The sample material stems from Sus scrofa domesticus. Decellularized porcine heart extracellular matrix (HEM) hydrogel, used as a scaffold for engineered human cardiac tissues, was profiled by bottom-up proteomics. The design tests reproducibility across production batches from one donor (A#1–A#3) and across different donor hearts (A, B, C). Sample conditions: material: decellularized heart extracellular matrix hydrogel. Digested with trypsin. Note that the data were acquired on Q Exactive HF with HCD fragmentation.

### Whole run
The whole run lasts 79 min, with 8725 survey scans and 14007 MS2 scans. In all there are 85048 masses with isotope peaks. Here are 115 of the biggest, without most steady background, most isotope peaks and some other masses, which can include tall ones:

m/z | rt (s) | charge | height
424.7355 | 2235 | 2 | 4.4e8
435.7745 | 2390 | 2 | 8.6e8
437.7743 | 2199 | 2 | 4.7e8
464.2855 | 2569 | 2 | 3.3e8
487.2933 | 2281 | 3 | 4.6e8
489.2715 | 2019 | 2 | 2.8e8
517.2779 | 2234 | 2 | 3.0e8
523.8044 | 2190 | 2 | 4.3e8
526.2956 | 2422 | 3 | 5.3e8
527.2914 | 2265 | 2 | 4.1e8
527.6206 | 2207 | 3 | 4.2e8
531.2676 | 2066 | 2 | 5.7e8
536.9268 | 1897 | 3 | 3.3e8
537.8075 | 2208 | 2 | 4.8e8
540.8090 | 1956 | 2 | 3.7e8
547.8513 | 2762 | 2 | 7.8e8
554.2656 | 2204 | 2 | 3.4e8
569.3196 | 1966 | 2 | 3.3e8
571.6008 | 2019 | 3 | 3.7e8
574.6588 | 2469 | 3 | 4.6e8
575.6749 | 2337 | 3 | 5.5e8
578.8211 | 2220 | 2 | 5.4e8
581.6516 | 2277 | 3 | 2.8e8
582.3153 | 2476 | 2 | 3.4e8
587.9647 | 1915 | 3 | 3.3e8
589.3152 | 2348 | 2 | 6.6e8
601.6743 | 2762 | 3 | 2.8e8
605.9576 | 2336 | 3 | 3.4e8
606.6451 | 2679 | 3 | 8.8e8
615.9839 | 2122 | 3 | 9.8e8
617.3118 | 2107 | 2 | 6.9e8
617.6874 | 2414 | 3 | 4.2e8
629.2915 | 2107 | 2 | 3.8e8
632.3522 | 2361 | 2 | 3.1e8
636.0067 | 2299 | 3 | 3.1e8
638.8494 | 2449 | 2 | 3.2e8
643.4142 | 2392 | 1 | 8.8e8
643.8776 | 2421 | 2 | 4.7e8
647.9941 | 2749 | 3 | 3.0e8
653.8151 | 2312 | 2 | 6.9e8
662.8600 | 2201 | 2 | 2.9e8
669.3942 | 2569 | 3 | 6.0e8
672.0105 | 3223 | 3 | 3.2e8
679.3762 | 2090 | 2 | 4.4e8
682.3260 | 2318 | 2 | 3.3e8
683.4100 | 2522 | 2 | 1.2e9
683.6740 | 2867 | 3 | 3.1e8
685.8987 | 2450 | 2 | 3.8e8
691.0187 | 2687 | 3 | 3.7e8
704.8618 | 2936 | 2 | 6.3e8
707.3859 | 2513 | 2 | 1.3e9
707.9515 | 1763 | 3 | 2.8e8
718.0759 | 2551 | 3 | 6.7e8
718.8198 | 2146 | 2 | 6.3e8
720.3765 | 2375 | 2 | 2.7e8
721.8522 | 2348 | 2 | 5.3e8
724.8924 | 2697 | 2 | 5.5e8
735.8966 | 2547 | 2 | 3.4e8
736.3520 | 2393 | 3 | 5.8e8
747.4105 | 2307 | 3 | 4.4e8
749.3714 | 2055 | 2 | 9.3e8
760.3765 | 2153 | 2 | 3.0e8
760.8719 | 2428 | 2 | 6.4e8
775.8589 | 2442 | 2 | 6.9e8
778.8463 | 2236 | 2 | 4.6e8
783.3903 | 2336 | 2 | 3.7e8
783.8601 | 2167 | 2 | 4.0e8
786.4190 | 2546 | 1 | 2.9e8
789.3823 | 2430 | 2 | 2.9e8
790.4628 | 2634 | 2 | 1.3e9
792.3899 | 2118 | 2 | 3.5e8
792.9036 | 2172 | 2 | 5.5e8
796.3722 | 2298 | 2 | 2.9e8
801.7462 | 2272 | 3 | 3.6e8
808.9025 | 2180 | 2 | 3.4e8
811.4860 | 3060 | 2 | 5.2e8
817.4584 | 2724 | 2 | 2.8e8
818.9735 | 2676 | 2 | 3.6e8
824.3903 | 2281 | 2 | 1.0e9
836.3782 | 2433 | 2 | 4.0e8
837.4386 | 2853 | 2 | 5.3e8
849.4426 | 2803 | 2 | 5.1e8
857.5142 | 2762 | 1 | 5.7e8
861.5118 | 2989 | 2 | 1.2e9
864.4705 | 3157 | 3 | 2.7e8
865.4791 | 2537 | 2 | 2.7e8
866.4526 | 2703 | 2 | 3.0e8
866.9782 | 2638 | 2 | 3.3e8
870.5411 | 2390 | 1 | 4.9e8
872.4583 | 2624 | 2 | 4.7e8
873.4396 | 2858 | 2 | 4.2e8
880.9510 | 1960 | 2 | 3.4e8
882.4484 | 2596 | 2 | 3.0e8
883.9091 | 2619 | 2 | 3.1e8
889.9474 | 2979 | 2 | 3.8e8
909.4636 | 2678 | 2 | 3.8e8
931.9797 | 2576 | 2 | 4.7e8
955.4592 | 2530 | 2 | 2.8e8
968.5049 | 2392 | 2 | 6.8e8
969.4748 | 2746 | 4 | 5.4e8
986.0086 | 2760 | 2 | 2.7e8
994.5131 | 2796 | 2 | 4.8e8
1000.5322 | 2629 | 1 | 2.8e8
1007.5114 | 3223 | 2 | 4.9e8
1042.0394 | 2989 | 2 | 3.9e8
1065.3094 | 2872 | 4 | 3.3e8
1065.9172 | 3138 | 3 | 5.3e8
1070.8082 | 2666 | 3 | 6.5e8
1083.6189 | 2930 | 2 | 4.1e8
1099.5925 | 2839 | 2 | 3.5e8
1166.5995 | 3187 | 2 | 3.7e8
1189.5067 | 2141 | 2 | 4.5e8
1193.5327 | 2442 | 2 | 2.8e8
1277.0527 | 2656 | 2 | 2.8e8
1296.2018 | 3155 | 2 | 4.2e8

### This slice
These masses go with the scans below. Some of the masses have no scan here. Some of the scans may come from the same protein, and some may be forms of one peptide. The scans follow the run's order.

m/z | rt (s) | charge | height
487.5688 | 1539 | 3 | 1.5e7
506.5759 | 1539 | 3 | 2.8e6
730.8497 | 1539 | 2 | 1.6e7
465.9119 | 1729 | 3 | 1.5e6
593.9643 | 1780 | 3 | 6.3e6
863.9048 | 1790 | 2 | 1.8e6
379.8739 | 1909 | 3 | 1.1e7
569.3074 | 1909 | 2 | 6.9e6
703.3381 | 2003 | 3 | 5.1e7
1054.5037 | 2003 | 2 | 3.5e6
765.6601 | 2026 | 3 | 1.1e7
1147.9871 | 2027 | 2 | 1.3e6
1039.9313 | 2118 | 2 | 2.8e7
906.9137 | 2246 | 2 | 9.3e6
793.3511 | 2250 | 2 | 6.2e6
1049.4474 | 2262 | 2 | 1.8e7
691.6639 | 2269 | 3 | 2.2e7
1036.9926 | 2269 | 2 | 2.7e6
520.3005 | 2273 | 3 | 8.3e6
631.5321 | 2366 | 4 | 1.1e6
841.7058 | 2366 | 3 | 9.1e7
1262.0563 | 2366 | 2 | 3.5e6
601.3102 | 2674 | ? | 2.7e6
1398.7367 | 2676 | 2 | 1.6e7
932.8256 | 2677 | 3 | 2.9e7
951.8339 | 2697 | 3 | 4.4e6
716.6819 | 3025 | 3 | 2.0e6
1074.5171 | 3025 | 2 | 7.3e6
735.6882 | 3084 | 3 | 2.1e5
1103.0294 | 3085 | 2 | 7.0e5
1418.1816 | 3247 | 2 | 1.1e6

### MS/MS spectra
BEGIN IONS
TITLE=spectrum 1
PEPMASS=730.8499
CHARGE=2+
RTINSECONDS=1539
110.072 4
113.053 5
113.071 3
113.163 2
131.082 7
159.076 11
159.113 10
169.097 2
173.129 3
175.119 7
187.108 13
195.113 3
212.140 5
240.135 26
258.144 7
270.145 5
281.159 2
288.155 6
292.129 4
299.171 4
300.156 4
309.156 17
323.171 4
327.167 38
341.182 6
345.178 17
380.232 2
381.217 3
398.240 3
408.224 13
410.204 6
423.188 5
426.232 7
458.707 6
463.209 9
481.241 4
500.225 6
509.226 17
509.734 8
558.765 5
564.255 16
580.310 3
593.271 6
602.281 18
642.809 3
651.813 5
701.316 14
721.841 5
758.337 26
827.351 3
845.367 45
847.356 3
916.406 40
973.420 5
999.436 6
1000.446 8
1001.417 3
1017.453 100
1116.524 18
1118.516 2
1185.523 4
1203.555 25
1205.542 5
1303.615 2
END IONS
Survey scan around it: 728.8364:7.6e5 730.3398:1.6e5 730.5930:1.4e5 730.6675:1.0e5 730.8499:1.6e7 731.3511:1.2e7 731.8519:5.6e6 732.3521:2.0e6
Candidate sequences: {"GTVSVTASGHTC[+57.0215]QR": "secure"}
Protein: Plasminogen (PLG, P06867)
Annotation: 110.072 = imm(H); 131.082 = a2; 159.076 = b2; 159.113 = int VS-CO; 169.097 = int VS-H2O; 175.119 = y1; 187.108 = int VS; 240.135 = b3-H2O; 258.144 = b3; 270.145 = int TVS-H2O; 288.155 = int TVS; 327.167 = b4-H2O; 345.178 = b4; 423.188 = y7(2+); 426.232 = b5-H2O; 458.707 = y8(2+); 463.209 = y3; 500.225 = y9-H2O(2+); 509.226 = y9(2+); 558.765 = y10(2+); 564.255 = y4; 593.271 = y11-H2O(2+); 602.281 = y11(2+); 642.809 = y12-H2O(2+); 651.813 = y12(2+); 701.316 = y5; 721.841 = parent-H2O(2+); 758.337 = y6; 827.351 = y7-H2O; 845.367 = y7; 916.406 = y8; 999.436 = y9-H2O; 1017.453 = y9; 1116.524 = y10; 1203.555 = y11

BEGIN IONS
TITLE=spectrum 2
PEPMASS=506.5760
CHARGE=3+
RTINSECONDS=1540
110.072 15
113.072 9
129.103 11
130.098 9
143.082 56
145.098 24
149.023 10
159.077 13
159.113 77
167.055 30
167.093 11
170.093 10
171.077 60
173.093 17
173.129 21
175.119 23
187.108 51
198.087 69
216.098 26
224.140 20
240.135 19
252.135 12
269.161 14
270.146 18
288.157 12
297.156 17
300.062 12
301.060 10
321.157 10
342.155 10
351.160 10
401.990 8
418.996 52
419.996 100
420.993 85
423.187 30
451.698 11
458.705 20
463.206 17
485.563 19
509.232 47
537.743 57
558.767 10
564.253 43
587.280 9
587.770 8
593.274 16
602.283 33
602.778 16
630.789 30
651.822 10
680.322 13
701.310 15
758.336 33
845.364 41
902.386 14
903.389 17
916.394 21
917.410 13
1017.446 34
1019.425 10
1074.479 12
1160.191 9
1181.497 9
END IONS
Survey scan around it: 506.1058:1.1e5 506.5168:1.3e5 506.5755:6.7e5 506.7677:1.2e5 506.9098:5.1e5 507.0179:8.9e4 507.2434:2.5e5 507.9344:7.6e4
Candidate sequences: no peptide assigned

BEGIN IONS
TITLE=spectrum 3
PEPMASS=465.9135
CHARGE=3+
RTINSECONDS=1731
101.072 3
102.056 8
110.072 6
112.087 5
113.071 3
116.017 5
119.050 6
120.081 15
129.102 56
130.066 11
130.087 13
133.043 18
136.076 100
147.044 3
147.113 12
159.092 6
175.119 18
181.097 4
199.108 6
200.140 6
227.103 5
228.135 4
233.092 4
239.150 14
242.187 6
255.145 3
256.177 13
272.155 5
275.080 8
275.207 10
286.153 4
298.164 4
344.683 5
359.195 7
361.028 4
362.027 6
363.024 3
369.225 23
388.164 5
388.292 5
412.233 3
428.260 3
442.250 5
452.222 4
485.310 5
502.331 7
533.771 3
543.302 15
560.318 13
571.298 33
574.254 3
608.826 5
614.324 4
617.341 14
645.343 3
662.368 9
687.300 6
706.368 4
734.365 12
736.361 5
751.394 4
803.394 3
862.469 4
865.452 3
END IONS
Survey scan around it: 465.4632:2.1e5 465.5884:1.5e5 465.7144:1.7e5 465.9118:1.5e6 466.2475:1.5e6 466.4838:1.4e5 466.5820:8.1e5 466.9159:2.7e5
Candidate sequences: {"VRWEYC[+57.0215]NLKK": "secure"}
Protein: Plasminogen (PLG, P06867)
Annotation: 102.056 = imm(E); 112.087 = imm(R-NH3); 120.081 = b2-NH3(2+); 129.102 = y1-H2O; 130.087 = y1-NH3; 133.043 = imm(C(cam)); 136.076 = imm(Y); 147.113 = y1; 159.092 = imm(W); 200.140 = int NL-CO; 228.135 = int NL; 239.150 = b2-NH3; 242.187 = int LK; 256.177 = b2; 275.080 = int C[+57.0215]N; 275.207 = y2; 286.153 = b4(2+); 388.164 = int C[+57.0215]NL; 388.292 = y3; 442.250 = b3; 485.310 = y4-NH3; 502.331 = y4; 543.302 = a4; 571.298 = b4; 645.343 = y5-NH3; 662.368 = y5; 706.368 = a5; 734.365 = b5

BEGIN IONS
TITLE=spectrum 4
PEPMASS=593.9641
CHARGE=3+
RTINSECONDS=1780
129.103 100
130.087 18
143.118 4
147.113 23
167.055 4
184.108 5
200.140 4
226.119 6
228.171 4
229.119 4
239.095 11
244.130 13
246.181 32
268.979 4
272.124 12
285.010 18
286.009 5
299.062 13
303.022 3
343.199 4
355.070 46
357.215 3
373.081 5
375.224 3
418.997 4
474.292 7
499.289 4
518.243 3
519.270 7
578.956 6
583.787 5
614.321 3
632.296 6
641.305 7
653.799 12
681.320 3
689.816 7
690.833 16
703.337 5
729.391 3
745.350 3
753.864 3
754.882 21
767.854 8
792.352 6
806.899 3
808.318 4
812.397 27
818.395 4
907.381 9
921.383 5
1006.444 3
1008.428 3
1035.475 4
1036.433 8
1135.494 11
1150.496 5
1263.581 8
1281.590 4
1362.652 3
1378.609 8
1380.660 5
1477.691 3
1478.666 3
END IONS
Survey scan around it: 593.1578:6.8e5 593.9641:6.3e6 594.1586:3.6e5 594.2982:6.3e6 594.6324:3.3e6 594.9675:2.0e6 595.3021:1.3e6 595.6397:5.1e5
Candidate sequences: unassigned

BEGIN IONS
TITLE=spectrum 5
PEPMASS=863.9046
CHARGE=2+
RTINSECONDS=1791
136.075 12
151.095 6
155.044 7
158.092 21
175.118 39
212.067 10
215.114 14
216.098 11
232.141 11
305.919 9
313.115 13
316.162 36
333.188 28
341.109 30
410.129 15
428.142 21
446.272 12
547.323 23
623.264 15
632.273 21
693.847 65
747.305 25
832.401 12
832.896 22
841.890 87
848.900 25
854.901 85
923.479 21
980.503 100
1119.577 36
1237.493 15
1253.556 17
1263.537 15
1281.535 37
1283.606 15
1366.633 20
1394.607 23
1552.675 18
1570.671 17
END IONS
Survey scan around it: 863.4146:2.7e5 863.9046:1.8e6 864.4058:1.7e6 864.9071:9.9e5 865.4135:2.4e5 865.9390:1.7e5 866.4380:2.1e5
Candidate sequences: {"GN[-17.0265]GESYRGTSSTTITGR": "favoured"}
Protein: Plasminogen (PLG, P06867), if the peptide is right
Annotation: 136.075 = imm(Y); 155.044 = b2; 158.092 = y1-NH3; 175.118 = y1; 212.067 = b3; 215.114 = y2-NH3; 232.141 = y2; 313.115 = a4; 316.162 = y3-NH3; 333.188 = y3; 341.109 = b4; 410.129 = b5-H2O; 428.142 = b5; 446.272 = y4; 547.323 = y5; 632.273 = b13-H2O(2+); 693.847 = y13(2+); 747.305 = b7; 854.901 = parent-H2O(2+); 923.479 = y9; 980.503 = y10; 1119.577 = y11-NH3; 1263.537 = b13-H2O; 1281.535 = b13; 1394.607 = b14; 1552.675 = b16

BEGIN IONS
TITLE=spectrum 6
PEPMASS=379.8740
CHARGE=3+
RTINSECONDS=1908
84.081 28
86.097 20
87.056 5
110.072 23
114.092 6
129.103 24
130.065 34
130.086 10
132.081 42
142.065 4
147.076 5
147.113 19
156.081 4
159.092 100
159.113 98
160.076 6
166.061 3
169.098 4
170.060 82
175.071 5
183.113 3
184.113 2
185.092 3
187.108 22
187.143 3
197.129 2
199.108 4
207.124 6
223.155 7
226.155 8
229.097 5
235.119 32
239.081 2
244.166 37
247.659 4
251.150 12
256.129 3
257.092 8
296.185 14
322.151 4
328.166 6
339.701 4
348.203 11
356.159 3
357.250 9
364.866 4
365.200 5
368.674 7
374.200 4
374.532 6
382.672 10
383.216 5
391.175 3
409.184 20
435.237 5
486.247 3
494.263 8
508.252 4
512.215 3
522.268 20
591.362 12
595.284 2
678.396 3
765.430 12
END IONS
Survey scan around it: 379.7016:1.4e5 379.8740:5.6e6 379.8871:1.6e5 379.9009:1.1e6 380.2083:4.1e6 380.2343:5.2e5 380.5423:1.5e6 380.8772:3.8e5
Candidate sequences: {"WSVSSPHIPK": "secure"}
Protein: Plasminogen (PLG, P06867)
Annotation: 84.081 = imm(K-NH3); 86.097 = imm(L/I); 110.072 = imm(H); 129.103 = y1-H2O; 130.086 = y1-NH3; 147.113 = y1; 159.092 = imm(W); 226.155 = y2-H2O; 244.166 = y2; 247.659 = y4(2+); 296.185 = y5(2+); 322.151 = int SPH; 339.701 = y6(2+); 348.203 = int PHI; 357.250 = y3; 374.200 = parent-NH3(3+); 374.532 = parent-NH3(3+) isotope; 383.216 = y7(2+); 409.184 = int SSPH; 435.237 = int SPHI; 591.362 = y5; 678.396 = y6; 765.430 = y7

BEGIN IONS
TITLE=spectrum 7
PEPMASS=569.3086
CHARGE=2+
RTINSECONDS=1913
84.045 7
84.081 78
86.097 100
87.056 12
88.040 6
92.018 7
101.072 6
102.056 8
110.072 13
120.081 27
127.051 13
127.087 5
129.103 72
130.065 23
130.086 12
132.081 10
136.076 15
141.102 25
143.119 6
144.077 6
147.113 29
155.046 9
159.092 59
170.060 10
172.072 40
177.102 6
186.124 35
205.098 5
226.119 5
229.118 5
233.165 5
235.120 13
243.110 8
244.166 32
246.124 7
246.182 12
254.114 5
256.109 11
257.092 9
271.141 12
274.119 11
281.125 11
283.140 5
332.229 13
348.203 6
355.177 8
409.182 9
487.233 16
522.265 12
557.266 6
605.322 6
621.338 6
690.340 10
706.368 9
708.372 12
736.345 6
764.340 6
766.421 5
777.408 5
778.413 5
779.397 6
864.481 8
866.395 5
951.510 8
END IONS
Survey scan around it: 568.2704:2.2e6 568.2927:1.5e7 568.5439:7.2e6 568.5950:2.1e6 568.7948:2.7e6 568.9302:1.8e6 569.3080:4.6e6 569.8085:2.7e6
Candidate sequences: {"WSVSSPHIPK": "probable"}
Protein: Plasminogen (PLG, P06867)
Annotation: 84.081 = imm(K-NH3); 86.097 = imm(L/I); 110.072 = imm(H); 129.103 = y1-H2O; 130.086 = y1-NH3; 147.113 = y1; 159.092 = imm(W); 244.166 = y2; 246.124 = a2; 256.109 = b2-H2O; 274.119 = b2; 348.203 = int PHI; 355.177 = b3-H2O; 409.182 = int SSPH

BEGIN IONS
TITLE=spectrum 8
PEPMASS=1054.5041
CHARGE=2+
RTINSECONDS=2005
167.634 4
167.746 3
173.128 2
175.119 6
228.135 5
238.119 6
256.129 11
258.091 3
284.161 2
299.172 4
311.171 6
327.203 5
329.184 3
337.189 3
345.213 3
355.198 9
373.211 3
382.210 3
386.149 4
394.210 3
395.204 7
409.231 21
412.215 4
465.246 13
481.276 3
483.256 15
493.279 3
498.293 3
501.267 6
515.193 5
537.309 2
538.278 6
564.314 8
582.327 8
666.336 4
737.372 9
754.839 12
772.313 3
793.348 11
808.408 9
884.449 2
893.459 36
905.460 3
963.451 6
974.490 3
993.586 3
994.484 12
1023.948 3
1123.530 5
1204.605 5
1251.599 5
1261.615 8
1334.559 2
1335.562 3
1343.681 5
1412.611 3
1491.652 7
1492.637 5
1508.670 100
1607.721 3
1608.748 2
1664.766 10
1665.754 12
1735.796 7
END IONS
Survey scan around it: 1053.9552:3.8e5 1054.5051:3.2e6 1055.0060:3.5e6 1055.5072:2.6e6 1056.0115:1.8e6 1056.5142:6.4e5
Candidate sequences: {"ATTVAGVPC[+57.0215]QEWAAQEPHR": "secure"}
Protein: Plasminogen (PLG, P06867)
Annotation: 175.119 = y1; 228.135 = int VAG; 256.129 = b3-H2O; 258.091 = int PC[+57.0215]; 327.203 = int VAGV; 329.184 = int TVAG; 345.213 = a4; 355.198 = b4-H2O; 373.211 = b4; 386.149 = int PC[+57.0215]Q; 409.231 = y3; 483.256 = b6-H2O; 501.267 = b6; 515.193 = int PC[+57.0215]QE; 538.278 = y4; 582.327 = b7-H2O; 666.336 = y5; 737.372 = y6; 754.839 = y12(2+); 772.313 = int PC[+57.0215]QEWA; 808.408 = y7; 994.484 = y8; 1123.530 = y9; 1251.599 = y10; 1491.652 = y12-NH3; 1508.670 = y12; 1607.721 = y13; 1664.766 = y14; 1735.796 = y15

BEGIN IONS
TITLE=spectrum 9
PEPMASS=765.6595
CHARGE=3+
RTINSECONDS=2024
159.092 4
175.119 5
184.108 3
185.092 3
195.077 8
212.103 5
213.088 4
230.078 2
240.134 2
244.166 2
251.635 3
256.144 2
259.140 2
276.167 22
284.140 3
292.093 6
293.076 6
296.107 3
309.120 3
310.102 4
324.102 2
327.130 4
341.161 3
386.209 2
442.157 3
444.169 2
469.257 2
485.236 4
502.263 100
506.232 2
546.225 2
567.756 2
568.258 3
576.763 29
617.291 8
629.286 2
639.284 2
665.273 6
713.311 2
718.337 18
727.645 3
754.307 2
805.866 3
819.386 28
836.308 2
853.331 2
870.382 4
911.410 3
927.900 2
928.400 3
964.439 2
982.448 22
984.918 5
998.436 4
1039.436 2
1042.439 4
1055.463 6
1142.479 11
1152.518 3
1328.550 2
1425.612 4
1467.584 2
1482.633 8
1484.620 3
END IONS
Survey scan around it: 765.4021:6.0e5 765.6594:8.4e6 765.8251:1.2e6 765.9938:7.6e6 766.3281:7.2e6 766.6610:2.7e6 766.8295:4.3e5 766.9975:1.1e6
Candidate sequences: {"NPDNDEKGPWC[+57.0215]YTTDPETR": "secure"}
Protein: Plasminogen (PLG, P06867)
Annotation: 159.092 = imm(W); 175.119 = y1; 184.108 = a2; 185.092 = int PD-CO; 195.077 = b2-NH3; 212.103 = b2; 213.088 = int PD; 230.078 = int DN; 251.635 = y4(2+); 256.144 = int PW-CO; 259.140 = y2-NH3; 276.167 = y2; 284.140 = int PW; 296.107 = int C[+57.0215]Y-CO; 309.120 = b3-H2O; 310.102 = b3-NH3; 324.102 = int C[+57.0215]Y; 327.130 = b3; 341.161 = int GPW; 442.157 = int PDND; 444.169 = int PWC[+57.0215]; 469.257 = int KGPW; 485.236 = y4-NH3; 502.263 = y4; 617.291 = y5; 713.311 = y11(2+); 718.337 = y6; 727.645 = y18(3+); 805.866 = y13(2+); 819.386 = y7; 853.331 = b8-NH3; 870.382 = y14(2+); 927.900 = y15(2+); 928.400 = y15(2+) isotope; 964.439 = y8-H2O; 982.448 = y8; 984.918 = y16(2+); 1042.439 = y17(2+); 1142.479 = y9; 1328.550 = y10; 1425.612 = y11; 1482.633 = y12

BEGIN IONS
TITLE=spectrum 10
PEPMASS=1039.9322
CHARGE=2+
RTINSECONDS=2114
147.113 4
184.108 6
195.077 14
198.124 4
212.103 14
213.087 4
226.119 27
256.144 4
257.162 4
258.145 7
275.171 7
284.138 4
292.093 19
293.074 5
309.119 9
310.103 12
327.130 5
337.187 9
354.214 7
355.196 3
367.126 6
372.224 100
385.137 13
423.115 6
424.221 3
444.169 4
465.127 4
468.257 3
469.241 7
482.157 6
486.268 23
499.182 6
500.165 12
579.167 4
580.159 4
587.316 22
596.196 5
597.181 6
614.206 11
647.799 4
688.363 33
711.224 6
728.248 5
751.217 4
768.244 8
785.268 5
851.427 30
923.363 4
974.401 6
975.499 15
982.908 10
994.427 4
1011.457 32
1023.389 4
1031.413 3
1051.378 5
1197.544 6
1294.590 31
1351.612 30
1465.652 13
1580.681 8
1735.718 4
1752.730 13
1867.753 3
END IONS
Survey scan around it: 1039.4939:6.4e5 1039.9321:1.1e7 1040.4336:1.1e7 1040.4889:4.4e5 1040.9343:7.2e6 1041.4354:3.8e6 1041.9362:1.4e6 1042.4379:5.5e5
Candidate sequences: {"NPDGDDNGPWC[+57.0215]YTTNPQK": "secure"}
Protein: Plasminogen (PLG, P06867)
Annotation: 147.113 = y1; 184.108 = a2; 195.077 = b2-NH3; 198.124 = int PQ-CO; 212.103 = b2; 213.087 = int PD; 226.119 = int PQ; 256.144 = int PW-CO; 257.162 = y2-H2O; 258.145 = y2-NH3; 275.171 = y2; 284.138 = int PW; 309.119 = b3-H2O; 310.103 = b3-NH3; 327.130 = b3; 354.214 = y3-H2O; 355.196 = y3-NH3; 367.126 = b4-NH3; 372.224 = y3; 385.137 = int PDGD; 444.169 = int PWC[+57.0215]; 468.257 = y4-H2O; 469.241 = y4-NH3; 482.157 = b5-NH3; 486.268 = y4; 499.182 = b5; 500.165 = int PDGDD; 587.316 = y5; 596.196 = b6-H2O; 597.181 = b6-NH3; 614.206 = b6; 647.799 = y10(2+); 688.363 = y6; 711.224 = b7-NH3; 728.248 = b7; 768.244 = b8-NH3; 785.268 = b8; 851.427 = y7; 974.401 = y17-NH3(2+); 982.908 = y17(2+); 994.427 = y8-NH3; 1011.457 = y8; 1031.413 = parent-NH3(2+); 1051.378 = b10-NH3; 1197.544 = y9; 1294.590 = y10; 1351.612 = y11; 1465.652 = y12; 1580.681 = y13; 1735.718 = y15-NH3; 1752.730 = y15; 1867.753 = y16

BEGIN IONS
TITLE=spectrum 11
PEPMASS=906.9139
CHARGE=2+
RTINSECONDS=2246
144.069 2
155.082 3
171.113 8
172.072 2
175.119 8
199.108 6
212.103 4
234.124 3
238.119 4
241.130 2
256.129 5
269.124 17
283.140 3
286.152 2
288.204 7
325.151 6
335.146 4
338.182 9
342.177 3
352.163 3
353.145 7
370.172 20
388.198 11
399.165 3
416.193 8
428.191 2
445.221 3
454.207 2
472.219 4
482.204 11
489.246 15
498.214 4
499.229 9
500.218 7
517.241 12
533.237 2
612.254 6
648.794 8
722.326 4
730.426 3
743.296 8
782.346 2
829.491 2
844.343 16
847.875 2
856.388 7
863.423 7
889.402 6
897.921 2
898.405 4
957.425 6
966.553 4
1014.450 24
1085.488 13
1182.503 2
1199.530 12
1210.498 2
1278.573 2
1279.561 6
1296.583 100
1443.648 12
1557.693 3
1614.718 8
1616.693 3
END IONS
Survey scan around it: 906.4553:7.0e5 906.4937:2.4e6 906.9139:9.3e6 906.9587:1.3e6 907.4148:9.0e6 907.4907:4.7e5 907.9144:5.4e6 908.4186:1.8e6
Candidate sequences: {"TPGNFPNAGLTMNYC[+57.0215]R": "secure"}
Protein: Plasminogen (PLG, P06867)
Annotation: 155.082 = int PG; 171.113 = a2; 172.072 = int GN; 175.119 = y1; 199.108 = b2; 212.103 = int PN; 238.119 = b3-H2O; 256.129 = b3; 269.124 = int PGN; 283.140 = int PNA; 335.146 = y2; 342.177 = a4; 352.163 = b4-H2O; 353.145 = b4-NH3; 370.172 = b4; 416.193 = int PGNF; 489.246 = a5; 498.214 = y3; 499.229 = b5-H2O; 500.218 = b5-NH3; 517.241 = b5; 612.254 = y4; 648.794 = y11(2+); 722.326 = y12(2+); 743.296 = y5; 782.346 = b8-NH3; 844.343 = y6; 847.875 = y15-NH3(2+); 856.388 = b9; 898.405 = parent-NH3(2+); 957.425 = y7; 1014.450 = y8; 1085.488 = y9; 1182.503 = y10-NH3; 1199.530 = y10; 1278.573 = y11-H2O; 1279.561 = y11-NH3; 1296.583 = y11; 1443.648 = y12; 1557.693 = y13; 1614.718 = y14

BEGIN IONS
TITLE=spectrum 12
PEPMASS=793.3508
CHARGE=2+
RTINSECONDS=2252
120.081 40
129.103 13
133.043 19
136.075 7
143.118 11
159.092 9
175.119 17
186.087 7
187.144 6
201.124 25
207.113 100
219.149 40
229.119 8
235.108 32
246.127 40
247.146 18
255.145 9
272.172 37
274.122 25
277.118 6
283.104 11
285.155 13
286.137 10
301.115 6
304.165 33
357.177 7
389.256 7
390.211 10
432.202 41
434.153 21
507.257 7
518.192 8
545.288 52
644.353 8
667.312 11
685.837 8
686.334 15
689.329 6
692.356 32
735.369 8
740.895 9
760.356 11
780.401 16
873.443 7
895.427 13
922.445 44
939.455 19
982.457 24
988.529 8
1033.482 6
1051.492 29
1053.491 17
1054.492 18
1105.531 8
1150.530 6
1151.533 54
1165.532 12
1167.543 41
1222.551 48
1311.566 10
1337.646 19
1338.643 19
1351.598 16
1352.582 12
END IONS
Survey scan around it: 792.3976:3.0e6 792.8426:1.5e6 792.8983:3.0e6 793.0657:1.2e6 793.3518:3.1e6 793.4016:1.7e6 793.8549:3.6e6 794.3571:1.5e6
Candidate sequences: {"SFEGNEETFLC[+57.0215]PR": "secure"}
Protein: Nestin (NES, I3LNY6)
Annotation: 120.081 = imm(F); 133.043 = imm(C(cam)); 175.119 = y1; 207.113 = a2; 235.108 = b2; 246.127 = int LC[+57.0215]-CO; 255.145 = y2-NH3; 272.172 = y2; 274.122 = int LC[+57.0215]; 277.118 = int FE; 283.104 = int EGN-H2O; 301.115 = int EGN; 432.202 = y3; 518.192 = b5-NH3; 545.288 = y4; 692.356 = y5; 922.445 = y7; 1033.482 = y8-H2O; 1051.492 = y8; 1165.532 = y9; 1222.551 = y10; 1351.598 = y11

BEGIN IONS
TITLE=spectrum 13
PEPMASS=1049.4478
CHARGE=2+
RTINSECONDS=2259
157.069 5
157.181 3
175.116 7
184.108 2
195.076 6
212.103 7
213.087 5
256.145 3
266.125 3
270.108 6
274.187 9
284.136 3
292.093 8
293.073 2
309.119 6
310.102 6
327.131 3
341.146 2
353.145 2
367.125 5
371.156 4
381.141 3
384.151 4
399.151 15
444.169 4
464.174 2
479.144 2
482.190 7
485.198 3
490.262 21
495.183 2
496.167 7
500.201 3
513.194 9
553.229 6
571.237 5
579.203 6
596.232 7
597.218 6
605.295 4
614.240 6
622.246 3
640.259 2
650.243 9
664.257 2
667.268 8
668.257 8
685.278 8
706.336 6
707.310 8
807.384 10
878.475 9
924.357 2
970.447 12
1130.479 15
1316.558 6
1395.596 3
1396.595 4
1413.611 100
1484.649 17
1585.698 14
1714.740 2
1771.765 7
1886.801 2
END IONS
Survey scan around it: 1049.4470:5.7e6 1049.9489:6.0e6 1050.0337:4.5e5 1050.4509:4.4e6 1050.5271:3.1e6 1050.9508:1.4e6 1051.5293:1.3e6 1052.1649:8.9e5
Candidate sequences: {"NPDGETAPWC[+57.0215]YTTDSEVR": "secure"}
Protein: Plasminogen (PLG, P06867)
Annotation: 184.108 = a2; 195.076 = b2-NH3; 212.103 = b2; 213.087 = int PD; 270.108 = int PDG; 274.187 = y2; 309.119 = b3-H2O; 310.102 = b3-NH3; 327.131 = b3; 367.125 = b4-NH3; 384.151 = b4; 399.151 = int PDGE; 444.169 = int PWC[+57.0215]; 485.198 = a5; 490.262 = y4; 495.183 = b5-H2O; 496.167 = b5-NH3; 500.201 = int PDGET; 513.194 = b5; 571.237 = int PDGETA; 596.232 = b6-H2O; 597.218 = b6-NH3; 605.295 = y5; 614.240 = b6; 667.268 = b7-H2O; 668.257 = b7-NH3; 685.278 = b7; 706.336 = y6; 707.310 = y11(2+); 807.384 = y7; 970.447 = y8; 1130.479 = y9; 1316.558 = y10; 1395.596 = y11-H2O; 1396.595 = y11-NH3; 1413.611 = y11; 1484.649 = y12; 1585.698 = y13; 1714.740 = y14; 1771.765 = y15; 1886.801 = y16

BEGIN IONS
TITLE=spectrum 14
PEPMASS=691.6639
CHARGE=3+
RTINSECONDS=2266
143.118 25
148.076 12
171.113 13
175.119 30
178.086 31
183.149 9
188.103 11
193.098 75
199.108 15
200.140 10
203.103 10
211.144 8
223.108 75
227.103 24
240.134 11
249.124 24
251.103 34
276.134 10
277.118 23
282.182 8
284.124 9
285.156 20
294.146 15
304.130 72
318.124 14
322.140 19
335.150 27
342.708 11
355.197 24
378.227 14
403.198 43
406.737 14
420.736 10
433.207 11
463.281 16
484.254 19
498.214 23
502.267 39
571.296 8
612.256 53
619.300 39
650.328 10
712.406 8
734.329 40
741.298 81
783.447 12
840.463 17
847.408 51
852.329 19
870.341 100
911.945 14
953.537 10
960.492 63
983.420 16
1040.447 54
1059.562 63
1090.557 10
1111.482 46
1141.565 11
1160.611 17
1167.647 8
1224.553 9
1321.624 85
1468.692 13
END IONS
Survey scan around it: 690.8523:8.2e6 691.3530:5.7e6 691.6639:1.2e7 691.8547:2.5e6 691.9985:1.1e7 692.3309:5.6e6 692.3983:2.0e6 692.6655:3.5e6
Candidate sequences: {"YSPEKFPLAGLEENYC[+57.0215]R": "secure"}
Protein: Plasminogen (PLG, P06867)
Annotation: 143.118 = int GL-CO; 171.113 = int GL; 175.119 = y1; 183.149 = int PL-CO; 199.108 = int PE-CO; 211.144 = int PL; 223.108 = a2; 227.103 = int PE; 251.103 = b2; 282.182 = int PLA; 294.146 = b5-H2O(2+); 318.124 = y2-NH3; 335.150 = y2; 355.197 = int PEK; 498.214 = y3; 502.267 = int PEKF; 612.256 = y4; 712.406 = int PEKFPL; 741.298 = y5; 852.329 = y6-H2O; 870.341 = y6; 911.945 = y15(2+); 983.420 = y7; 1040.447 = y8; 1090.557 = b10; 1111.482 = y9; 1321.624 = y11; 1468.692 = y12

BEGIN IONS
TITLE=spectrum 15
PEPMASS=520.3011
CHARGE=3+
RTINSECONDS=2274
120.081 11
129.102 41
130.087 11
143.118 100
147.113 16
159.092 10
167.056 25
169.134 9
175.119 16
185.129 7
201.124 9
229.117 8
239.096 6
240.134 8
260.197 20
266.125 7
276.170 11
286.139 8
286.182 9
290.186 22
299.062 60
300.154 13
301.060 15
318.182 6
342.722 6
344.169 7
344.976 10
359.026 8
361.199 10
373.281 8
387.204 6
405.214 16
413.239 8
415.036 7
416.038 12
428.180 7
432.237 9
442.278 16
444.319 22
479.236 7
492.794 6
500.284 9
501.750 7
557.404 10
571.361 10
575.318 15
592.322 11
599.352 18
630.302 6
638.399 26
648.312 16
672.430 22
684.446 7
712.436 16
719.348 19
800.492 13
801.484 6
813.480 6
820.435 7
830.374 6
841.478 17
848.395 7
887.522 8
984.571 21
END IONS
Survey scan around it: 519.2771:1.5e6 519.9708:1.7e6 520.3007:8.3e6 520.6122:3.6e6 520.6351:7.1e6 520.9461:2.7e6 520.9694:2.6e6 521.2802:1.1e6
Candidate sequences: {"[+57.0215]-LFKEPSGADIALLK": "favoured"}
Protein: a variant or close relative of Plasminogen (PLG, P06867), if the peptide is right
Annotation: 120.081 = imm(F); 129.102 = y1-H2O; 130.087 = y1-NH3; 143.118 = a1; 147.113 = y1; 260.197 = y2; 290.186 = a2; 300.154 = int ADI; 318.182 = b2; 373.281 = y3; 387.204 = int FKE-H2O; 405.214 = int FKE; 413.239 = int DIAL; 428.180 = int PSGAD; 444.319 = y4; 492.794 = y10(2+); 501.750 = b9(2+); 557.404 = y5; 575.318 = b4; 672.430 = y6; 800.492 = y8; 887.522 = y9; 984.571 = y10

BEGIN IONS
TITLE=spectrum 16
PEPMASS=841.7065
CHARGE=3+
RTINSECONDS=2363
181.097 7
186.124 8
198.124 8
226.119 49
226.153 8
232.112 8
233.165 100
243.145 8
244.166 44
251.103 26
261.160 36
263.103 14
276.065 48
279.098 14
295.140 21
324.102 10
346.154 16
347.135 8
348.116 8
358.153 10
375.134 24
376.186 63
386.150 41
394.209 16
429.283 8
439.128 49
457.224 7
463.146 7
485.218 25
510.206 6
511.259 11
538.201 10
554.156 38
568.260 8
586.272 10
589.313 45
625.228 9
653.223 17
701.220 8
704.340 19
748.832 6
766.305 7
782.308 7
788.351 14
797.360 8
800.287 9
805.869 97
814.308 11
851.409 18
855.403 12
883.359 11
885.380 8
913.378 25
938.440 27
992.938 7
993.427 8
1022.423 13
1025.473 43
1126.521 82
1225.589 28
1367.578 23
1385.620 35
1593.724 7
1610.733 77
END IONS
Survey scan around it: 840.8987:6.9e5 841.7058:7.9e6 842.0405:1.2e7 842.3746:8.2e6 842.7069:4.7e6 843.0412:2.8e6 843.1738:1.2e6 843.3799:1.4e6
Candidate sequences: {"LFDYC[+57.0215]DVPQC[+57.0215]VTSSFDC[+57.0215]GKPK": "secure"}
Protein: Plasminogen (PLG, P06867)
Annotation: 186.124 = int GK; 198.124 = int PQ-CO; 226.119 = int PQ; 233.165 = a2; 244.166 = y2; 251.103 = int DY-CO; 261.160 = b2; 263.103 = int FD; 276.065 = int C[+57.0215]D; 279.098 = int DY; 324.102 = int YC[+57.0215]; 346.154 = int C[+57.0215]GK; 375.134 = int C[+57.0215]DV; 376.186 = b3; 386.150 = int PQC[+57.0215]; 429.283 = y4; 439.128 = int DYC[+57.0215]; 485.218 = int VPQC[+57.0215]; 554.156 = int DYC[+57.0215]D; 589.313 = y5; 704.340 = y6; 748.832 = y13-NH3(2+); 797.360 = y14-NH3(2+); 805.869 = y14(2+); 814.308 = b6; 851.409 = y7; 855.403 = y15(2+); 885.380 = a7; 913.378 = b7; 938.440 = y8; 992.938 = y17(2+); 1025.473 = y9; 1126.521 = y10; 1225.589 = y11; 1385.620 = y12; 1610.733 = y14

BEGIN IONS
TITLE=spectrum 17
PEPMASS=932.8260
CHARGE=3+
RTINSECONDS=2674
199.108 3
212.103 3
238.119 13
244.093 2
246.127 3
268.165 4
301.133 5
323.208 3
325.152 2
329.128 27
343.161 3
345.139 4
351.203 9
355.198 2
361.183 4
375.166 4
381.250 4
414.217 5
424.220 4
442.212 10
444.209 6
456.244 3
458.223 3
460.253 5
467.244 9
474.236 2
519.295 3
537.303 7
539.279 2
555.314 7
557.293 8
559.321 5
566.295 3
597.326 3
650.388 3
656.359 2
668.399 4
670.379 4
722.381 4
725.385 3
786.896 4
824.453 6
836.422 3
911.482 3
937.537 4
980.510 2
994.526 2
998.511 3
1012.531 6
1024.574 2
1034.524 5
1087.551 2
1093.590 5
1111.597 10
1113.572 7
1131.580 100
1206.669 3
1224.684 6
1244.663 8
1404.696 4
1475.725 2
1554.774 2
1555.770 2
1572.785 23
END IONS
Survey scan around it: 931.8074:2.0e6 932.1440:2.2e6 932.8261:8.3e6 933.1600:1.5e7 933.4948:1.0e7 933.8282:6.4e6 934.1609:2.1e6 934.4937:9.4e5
Candidate sequences: {"LSSPAVITDQVIPAC[+57.0215]LPTPNYVVADR": "secure"}
Protein: a variant or close relative of Plasminogen (PLG, P06867)
Annotation: 199.108 = int PT; 212.103 = int PN; 244.093 = int DQ; 268.165 = int PAV; 329.128 = int PAC[+57.0215]; 343.161 = int DQV; 345.139 = int TDQ; 355.198 = int SPAV; 361.183 = y3; 375.166 = int PNY; 381.250 = int PAVI; 442.212 = int IPAC[+57.0215]; 444.209 = int TDQV; 456.244 = b5; 458.223 = int ITDQ; 460.253 = y4; 467.244 = y8(2+); 474.236 = int PNYV; 537.303 = b6-H2O; 555.314 = b6; 557.293 = y10-H2O(2+); 559.321 = y5; 566.295 = y10(2+); 597.326 = int PAVITD; 650.388 = b7-H2O; 668.399 = b7; 722.381 = y6; 786.896 = y14(2+); 836.422 = y7; 994.526 = b10-H2O; 1012.531 = b10; 1034.524 = y9; 1093.590 = b11-H2O; 1111.597 = b11; 1113.572 = y10-H2O; 1131.580 = y10; 1206.669 = b12-H2O; 1224.684 = b12; 1244.663 = y11; 1404.696 = y12; 1475.725 = y13; 1554.774 = y14-H2O; 1555.770 = y14-NH3; 1572.785 = y14

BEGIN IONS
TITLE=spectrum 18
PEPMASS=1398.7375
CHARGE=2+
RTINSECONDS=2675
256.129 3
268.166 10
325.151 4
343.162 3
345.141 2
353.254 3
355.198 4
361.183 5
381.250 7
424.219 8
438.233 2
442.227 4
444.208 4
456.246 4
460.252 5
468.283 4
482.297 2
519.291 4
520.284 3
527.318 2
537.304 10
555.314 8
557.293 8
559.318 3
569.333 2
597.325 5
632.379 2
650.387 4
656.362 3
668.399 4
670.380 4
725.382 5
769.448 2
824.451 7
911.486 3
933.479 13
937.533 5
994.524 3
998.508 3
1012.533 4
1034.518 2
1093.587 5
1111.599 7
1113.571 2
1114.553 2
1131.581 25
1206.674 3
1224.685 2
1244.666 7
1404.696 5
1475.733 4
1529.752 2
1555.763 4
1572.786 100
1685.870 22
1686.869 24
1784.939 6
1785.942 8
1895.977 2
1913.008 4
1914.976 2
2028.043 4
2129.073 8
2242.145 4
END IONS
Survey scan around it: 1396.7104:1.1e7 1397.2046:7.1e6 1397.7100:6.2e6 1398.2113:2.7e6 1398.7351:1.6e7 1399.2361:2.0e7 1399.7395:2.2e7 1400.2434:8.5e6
The same neutral mass as scan 17, in a different charge state and at about the same time. The peaks in common include scan 17's y3, y4, y5, y10, y11, y12, y13 and y14.
Candidate sequences: {"LSSPAVITDQVIPAC[+57.0215]LPTPNYVVADR": "secure"}
Protein: a variant or close relative of Plasminogen (PLG, P06867)
Annotation: 256.129 = int SPA; 268.166 = int PAV; 343.162 = int DQV; 345.141 = int TDQ; 355.198 = int SPAV; 361.183 = y3; 381.250 = int PAVI; 438.233 = b5-H2O; 444.208 = int TDQV; 456.246 = b5; 460.252 = y4; 482.297 = int PAVIT; 527.318 = a6; 537.304 = b6-H2O; 555.314 = b6; 559.318 = y5; 597.325 = int PAVITD; 650.387 = b7-H2O; 668.399 = b7; 769.448 = b8; 933.479 = y8; 994.524 = b10-H2O; 1012.533 = b10; 1093.587 = b11-H2O; 1111.599 = b11; 1113.571 = y10-H2O; 1114.553 = y10-NH3; 1131.581 = y10; 1206.674 = b12-H2O; 1224.685 = b12; 1244.666 = y11; 1404.696 = y12; 1475.733 = y13; 1555.763 = y14-NH3; 1572.786 = y14; 1685.870 = y15; 1686.869 = y15 isotope; 1784.939 = y16; 1785.942 = y16 isotope; 1895.977 = y17-NH3; 1913.008 = y17; 2129.073 = y19; 2242.145 = y20

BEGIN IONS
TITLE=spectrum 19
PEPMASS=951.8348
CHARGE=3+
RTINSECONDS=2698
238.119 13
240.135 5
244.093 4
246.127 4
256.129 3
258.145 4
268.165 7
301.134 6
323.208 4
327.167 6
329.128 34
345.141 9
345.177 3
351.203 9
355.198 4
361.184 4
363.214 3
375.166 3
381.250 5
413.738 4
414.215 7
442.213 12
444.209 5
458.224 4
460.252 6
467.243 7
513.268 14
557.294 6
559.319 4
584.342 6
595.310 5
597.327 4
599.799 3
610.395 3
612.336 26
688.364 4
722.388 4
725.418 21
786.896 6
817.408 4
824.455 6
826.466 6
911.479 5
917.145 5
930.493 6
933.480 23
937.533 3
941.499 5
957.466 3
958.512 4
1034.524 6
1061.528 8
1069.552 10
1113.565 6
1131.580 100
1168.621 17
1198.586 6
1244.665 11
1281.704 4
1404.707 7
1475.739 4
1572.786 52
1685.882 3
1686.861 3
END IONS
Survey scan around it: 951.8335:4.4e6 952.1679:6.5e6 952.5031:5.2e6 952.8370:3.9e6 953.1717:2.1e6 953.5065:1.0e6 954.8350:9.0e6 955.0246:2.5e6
Compared with scan 18, this peptide measures about 57.02 Da heavier. The peaks in common include scan 18's y5, y8, y10, y11, y12, y13, y14 and y15. Moved by the same mass: that scan's b5 to 513.268, b6 to 612.336, b7 to 725.418, b8 to 826.466, b10 to 1069.552.
Candidate sequences: {"[+57.0215]-LSSPAVITDQVIPAC[+57.0215]LPTPNYVVADR": "favoured"}
Protein: a variant or close relative of Plasminogen (PLG, P06867), if the peptide is right
Annotation: 238.119 = int SPA-H2O; 240.135 = b2-H2O; 244.093 = int DQ; 256.129 = int SPA; 258.145 = b2; 268.165 = int PAV; 327.167 = b3-H2O; 329.128 = int PAC[+57.0215]; 345.141 = int TDQ; 345.177 = b3; 355.198 = int SPAV; 361.184 = y3; 375.166 = int PNY; 381.250 = int PAVI; 442.213 = int IPAC[+57.0215]; 444.209 = int TDQV; 458.224 = int ITDQ; 460.252 = y4; 467.243 = y8(2+); 513.268 = b5; 557.294 = y10-H2O(2+); 559.319 = y5; 584.342 = a6; 597.327 = int PAVITD; 612.336 = b6; 722.388 = y6; 725.418 = b7; 786.896 = y14(2+); 826.466 = b8; 933.480 = y8; 941.499 = b9; 1034.524 = y9; 1069.552 = b10; 1113.565 = y10-H2O; 1131.580 = y10; 1168.621 = b11; 1244.665 = y11; 1281.704 = b12; 1404.707 = y12; 1475.739 = y13; 1572.786 = y14; 1685.882 = y15

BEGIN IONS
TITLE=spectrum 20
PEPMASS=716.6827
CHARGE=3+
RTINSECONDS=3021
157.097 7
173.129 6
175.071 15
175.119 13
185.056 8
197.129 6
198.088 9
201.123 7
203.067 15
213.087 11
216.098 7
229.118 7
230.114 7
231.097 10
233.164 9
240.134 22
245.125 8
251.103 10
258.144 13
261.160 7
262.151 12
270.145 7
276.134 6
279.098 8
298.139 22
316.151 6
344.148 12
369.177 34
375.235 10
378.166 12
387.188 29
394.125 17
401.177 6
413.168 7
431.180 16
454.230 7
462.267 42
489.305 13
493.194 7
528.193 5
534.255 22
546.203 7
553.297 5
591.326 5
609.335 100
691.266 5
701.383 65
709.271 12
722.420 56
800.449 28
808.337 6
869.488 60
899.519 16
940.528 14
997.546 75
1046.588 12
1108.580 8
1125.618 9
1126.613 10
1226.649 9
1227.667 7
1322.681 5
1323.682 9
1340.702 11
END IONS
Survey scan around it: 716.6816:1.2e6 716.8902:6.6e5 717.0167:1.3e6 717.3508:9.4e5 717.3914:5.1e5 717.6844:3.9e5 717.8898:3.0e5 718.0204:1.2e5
Candidate sequences: {"DSLDDYVNTQGAFLFSLSR": "secure"}
Protein: Plasminogen (PLG, P06867)
Annotation: 173.129 = int SL-CO; 175.071 = a2; 175.119 = y1; 185.056 = b2-H2O; 198.088 = int NT-H2O; 201.123 = int SL; 203.067 = b2; 216.098 = int NT; 229.118 = int LD; 230.114 = int TQ; 233.164 = int FL-CO; 245.125 = y2-NH3; 251.103 = int DY-CO; 261.160 = int FL; 262.151 = y2; 276.134 = int GAF; 279.098 = int DY; 298.139 = b3-H2O; 316.151 = b3; 344.148 = int LDD; 375.235 = y3; 378.166 = int DYV; 394.125 = int DDY; 401.177 = int NTQG; 413.168 = b4-H2O; 431.180 = b4; 462.267 = y4; 493.194 = int DDYV; 528.193 = b5-H2O; 546.203 = b5; 591.326 = y5-H2O; 609.335 = y5; 691.266 = b6-H2O; 709.271 = b6; 722.420 = y6; 808.337 = b7; 869.488 = y7; 940.528 = y8; 997.546 = y9; 1108.580 = y10-NH3; 1125.618 = y10; 1126.613 = y10 isotope; 1226.649 = y11; 1322.681 = y12-H2O; 1323.682 = y12-NH3; 1340.702 = y12

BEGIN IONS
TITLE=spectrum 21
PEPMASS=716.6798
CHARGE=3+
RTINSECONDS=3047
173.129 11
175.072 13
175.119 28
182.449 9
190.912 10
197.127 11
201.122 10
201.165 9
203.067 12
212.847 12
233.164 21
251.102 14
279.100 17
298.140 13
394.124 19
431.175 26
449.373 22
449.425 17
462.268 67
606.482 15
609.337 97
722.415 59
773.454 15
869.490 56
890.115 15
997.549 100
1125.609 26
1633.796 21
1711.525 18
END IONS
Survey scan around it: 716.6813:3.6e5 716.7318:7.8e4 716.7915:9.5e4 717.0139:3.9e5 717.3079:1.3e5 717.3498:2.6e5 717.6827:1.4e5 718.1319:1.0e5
Same precursor as scan 20 and at about the same time. Shared peaks include scan 20's b4, y1, y4, y5, y6, y7, y9 and y10.
Candidate sequences: {"DSLDDYVNTQGAFLFSLSR": "secure"}
Protein: Plasminogen (PLG, P06867)
Annotation: 173.129 = int SL-CO; 175.072 = a2; 175.119 = y1; 201.122 = int SL; 203.067 = b2; 251.102 = int DY-CO; 279.100 = int DY; 298.140 = b3-H2O; 394.124 = int DDY; 431.175 = b4; 462.268 = y4; 609.337 = y5; 722.415 = y6; 869.490 = y7; 997.549 = y9; 1125.609 = y10

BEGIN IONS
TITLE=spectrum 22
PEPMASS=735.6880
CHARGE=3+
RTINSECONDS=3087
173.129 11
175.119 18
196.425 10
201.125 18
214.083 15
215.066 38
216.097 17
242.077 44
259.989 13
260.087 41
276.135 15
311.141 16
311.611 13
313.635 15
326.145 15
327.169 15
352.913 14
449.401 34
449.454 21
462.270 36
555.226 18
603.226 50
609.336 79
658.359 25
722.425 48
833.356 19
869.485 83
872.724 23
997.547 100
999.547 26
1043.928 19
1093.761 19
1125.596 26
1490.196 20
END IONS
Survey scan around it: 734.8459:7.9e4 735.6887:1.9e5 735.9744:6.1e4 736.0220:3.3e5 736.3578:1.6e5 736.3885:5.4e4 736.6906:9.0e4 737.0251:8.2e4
Against scan 20, the neutral mass is about 57.02 Da heavier. Shared peaks include scan 20's y1, y4, y5, y6, y7, y9 and y10. Moved by the same mass: scan 20's b2 to 260.087 (b3 here), b5 to 603.226 (b6 here).
Candidate sequences: {"GDSLDDYVNTQGAFLFSLSR": "probable"}
Protein: Plasminogen (PLG, P06867)
Annotation: 173.129 = int SL-CO; 175.119 = y1; 201.125 = int SL; 216.097 = int NT; 242.077 = b3-H2O; 260.087 = b3; 276.135 = int GAF; 462.270 = y4; 603.226 = b6; 609.336 = y5; 722.425 = y6; 869.485 = y7; 997.547 = y9; 1125.596 = y10

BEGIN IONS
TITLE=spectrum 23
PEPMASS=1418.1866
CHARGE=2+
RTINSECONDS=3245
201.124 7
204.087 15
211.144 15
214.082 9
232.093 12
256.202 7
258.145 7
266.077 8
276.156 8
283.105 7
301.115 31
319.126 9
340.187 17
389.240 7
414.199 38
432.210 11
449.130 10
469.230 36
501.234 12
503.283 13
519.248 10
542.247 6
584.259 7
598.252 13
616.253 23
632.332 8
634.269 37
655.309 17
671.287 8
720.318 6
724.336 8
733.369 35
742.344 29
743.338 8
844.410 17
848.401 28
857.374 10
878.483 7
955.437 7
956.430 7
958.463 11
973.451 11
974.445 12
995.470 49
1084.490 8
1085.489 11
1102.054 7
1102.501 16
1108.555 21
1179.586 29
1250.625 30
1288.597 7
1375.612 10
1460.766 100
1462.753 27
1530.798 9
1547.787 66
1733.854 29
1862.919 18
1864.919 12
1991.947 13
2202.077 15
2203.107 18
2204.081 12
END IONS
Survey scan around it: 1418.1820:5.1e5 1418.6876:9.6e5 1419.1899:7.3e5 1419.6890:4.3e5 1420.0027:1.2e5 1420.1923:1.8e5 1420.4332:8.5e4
Candidate sequences: unknown

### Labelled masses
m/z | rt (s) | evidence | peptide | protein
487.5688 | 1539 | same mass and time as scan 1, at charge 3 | GTVSVTASGHTC[+57.0215]QR | PLG
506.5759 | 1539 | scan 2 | not assigned | -
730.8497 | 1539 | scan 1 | GTVSVTASGHTC[+57.0215]QR | PLG
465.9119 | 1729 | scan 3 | VRWEYC[+57.0215]NLKK | PLG
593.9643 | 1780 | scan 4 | not assigned | -
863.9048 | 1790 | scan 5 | GN[-17.0265]GESYRGTSSTTITGR (uncertain) | PLG, if the peptide is right
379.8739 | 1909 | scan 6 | WSVSSPHIPK | PLG
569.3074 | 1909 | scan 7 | WSVSSPHIPK | PLG
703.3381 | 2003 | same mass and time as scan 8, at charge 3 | ATTVAGVPC[+57.0215]QEWAAQEPHR | PLG
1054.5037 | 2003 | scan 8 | ATTVAGVPC[+57.0215]QEWAAQEPHR | PLG
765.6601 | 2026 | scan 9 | NPDNDEKGPWC[+57.0215]YTTDPETR | PLG
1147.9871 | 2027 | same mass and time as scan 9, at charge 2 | NPDNDEKGPWC[+57.0215]YTTDPETR | PLG
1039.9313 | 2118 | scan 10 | NPDGDDNGPWC[+57.0215]YTTNPQK | PLG
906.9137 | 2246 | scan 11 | TPGNFPNAGLTMNYC[+57.0215]R | PLG
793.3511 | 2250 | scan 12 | SFEGNEETFLC[+57.0215]PR | NES
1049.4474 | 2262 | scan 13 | NPDGETAPWC[+57.0215]YTTDSEVR | PLG
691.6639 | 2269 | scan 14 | YSPEKFPLAGLEENYC[+57.0215]R | PLG
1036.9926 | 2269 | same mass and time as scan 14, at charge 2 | YSPEKFPLAGLEENYC[+57.0215]R | PLG
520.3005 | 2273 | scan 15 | [+57.0215]-LFKEPSGADIALLK (uncertain) | a variant or close relative of PLG, if the peptide is right
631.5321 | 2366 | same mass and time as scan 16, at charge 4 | LFDYC[+57.0215]DVPQC[+57.0215]VTSSFDC[+57.0215]GKPK | PLG
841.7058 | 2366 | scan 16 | LFDYC[+57.0215]DVPQC[+57.0215]VTSSFDC[+57.0215]GKPK | PLG
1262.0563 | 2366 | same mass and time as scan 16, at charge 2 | LFDYC[+57.0215]DVPQC[+57.0215]VTSSFDC[+57.0215]GKPK | PLG
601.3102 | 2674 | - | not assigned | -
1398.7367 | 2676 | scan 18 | LSSPAVITDQVIPAC[+57.0215]LPTPNYVVADR | a variant or close relative of PLG
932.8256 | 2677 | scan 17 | LSSPAVITDQVIPAC[+57.0215]LPTPNYVVADR | a variant or close relative of PLG
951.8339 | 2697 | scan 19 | [+57.0215]-LSSPAVITDQVIPAC[+57.0215]LPTPNYVVADR (uncertain) | a variant or close relative of PLG, if the peptide is right
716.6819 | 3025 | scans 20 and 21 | DSLDDYVNTQGAFLFSLSR | PLG
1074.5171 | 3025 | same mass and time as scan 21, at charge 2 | DSLDDYVNTQGAFLFSLSR | PLG
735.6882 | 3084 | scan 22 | GDSLDDYVNTQGAFLFSLSR | PLG
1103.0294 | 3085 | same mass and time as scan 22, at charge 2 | GDSLDDYVNTQGAFLFSLSR | PLG
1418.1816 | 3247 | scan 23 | not assigned | -

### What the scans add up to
- Scans 1, 3, 6, 7, 8, 9, 10, 11, 13, 14, 16, 17, 18, 20, 21 and 22: 13 peptides of Plasminogen (PLG, P06867) or of its close relatives. Scans 5, 15 and 19 may belong here too.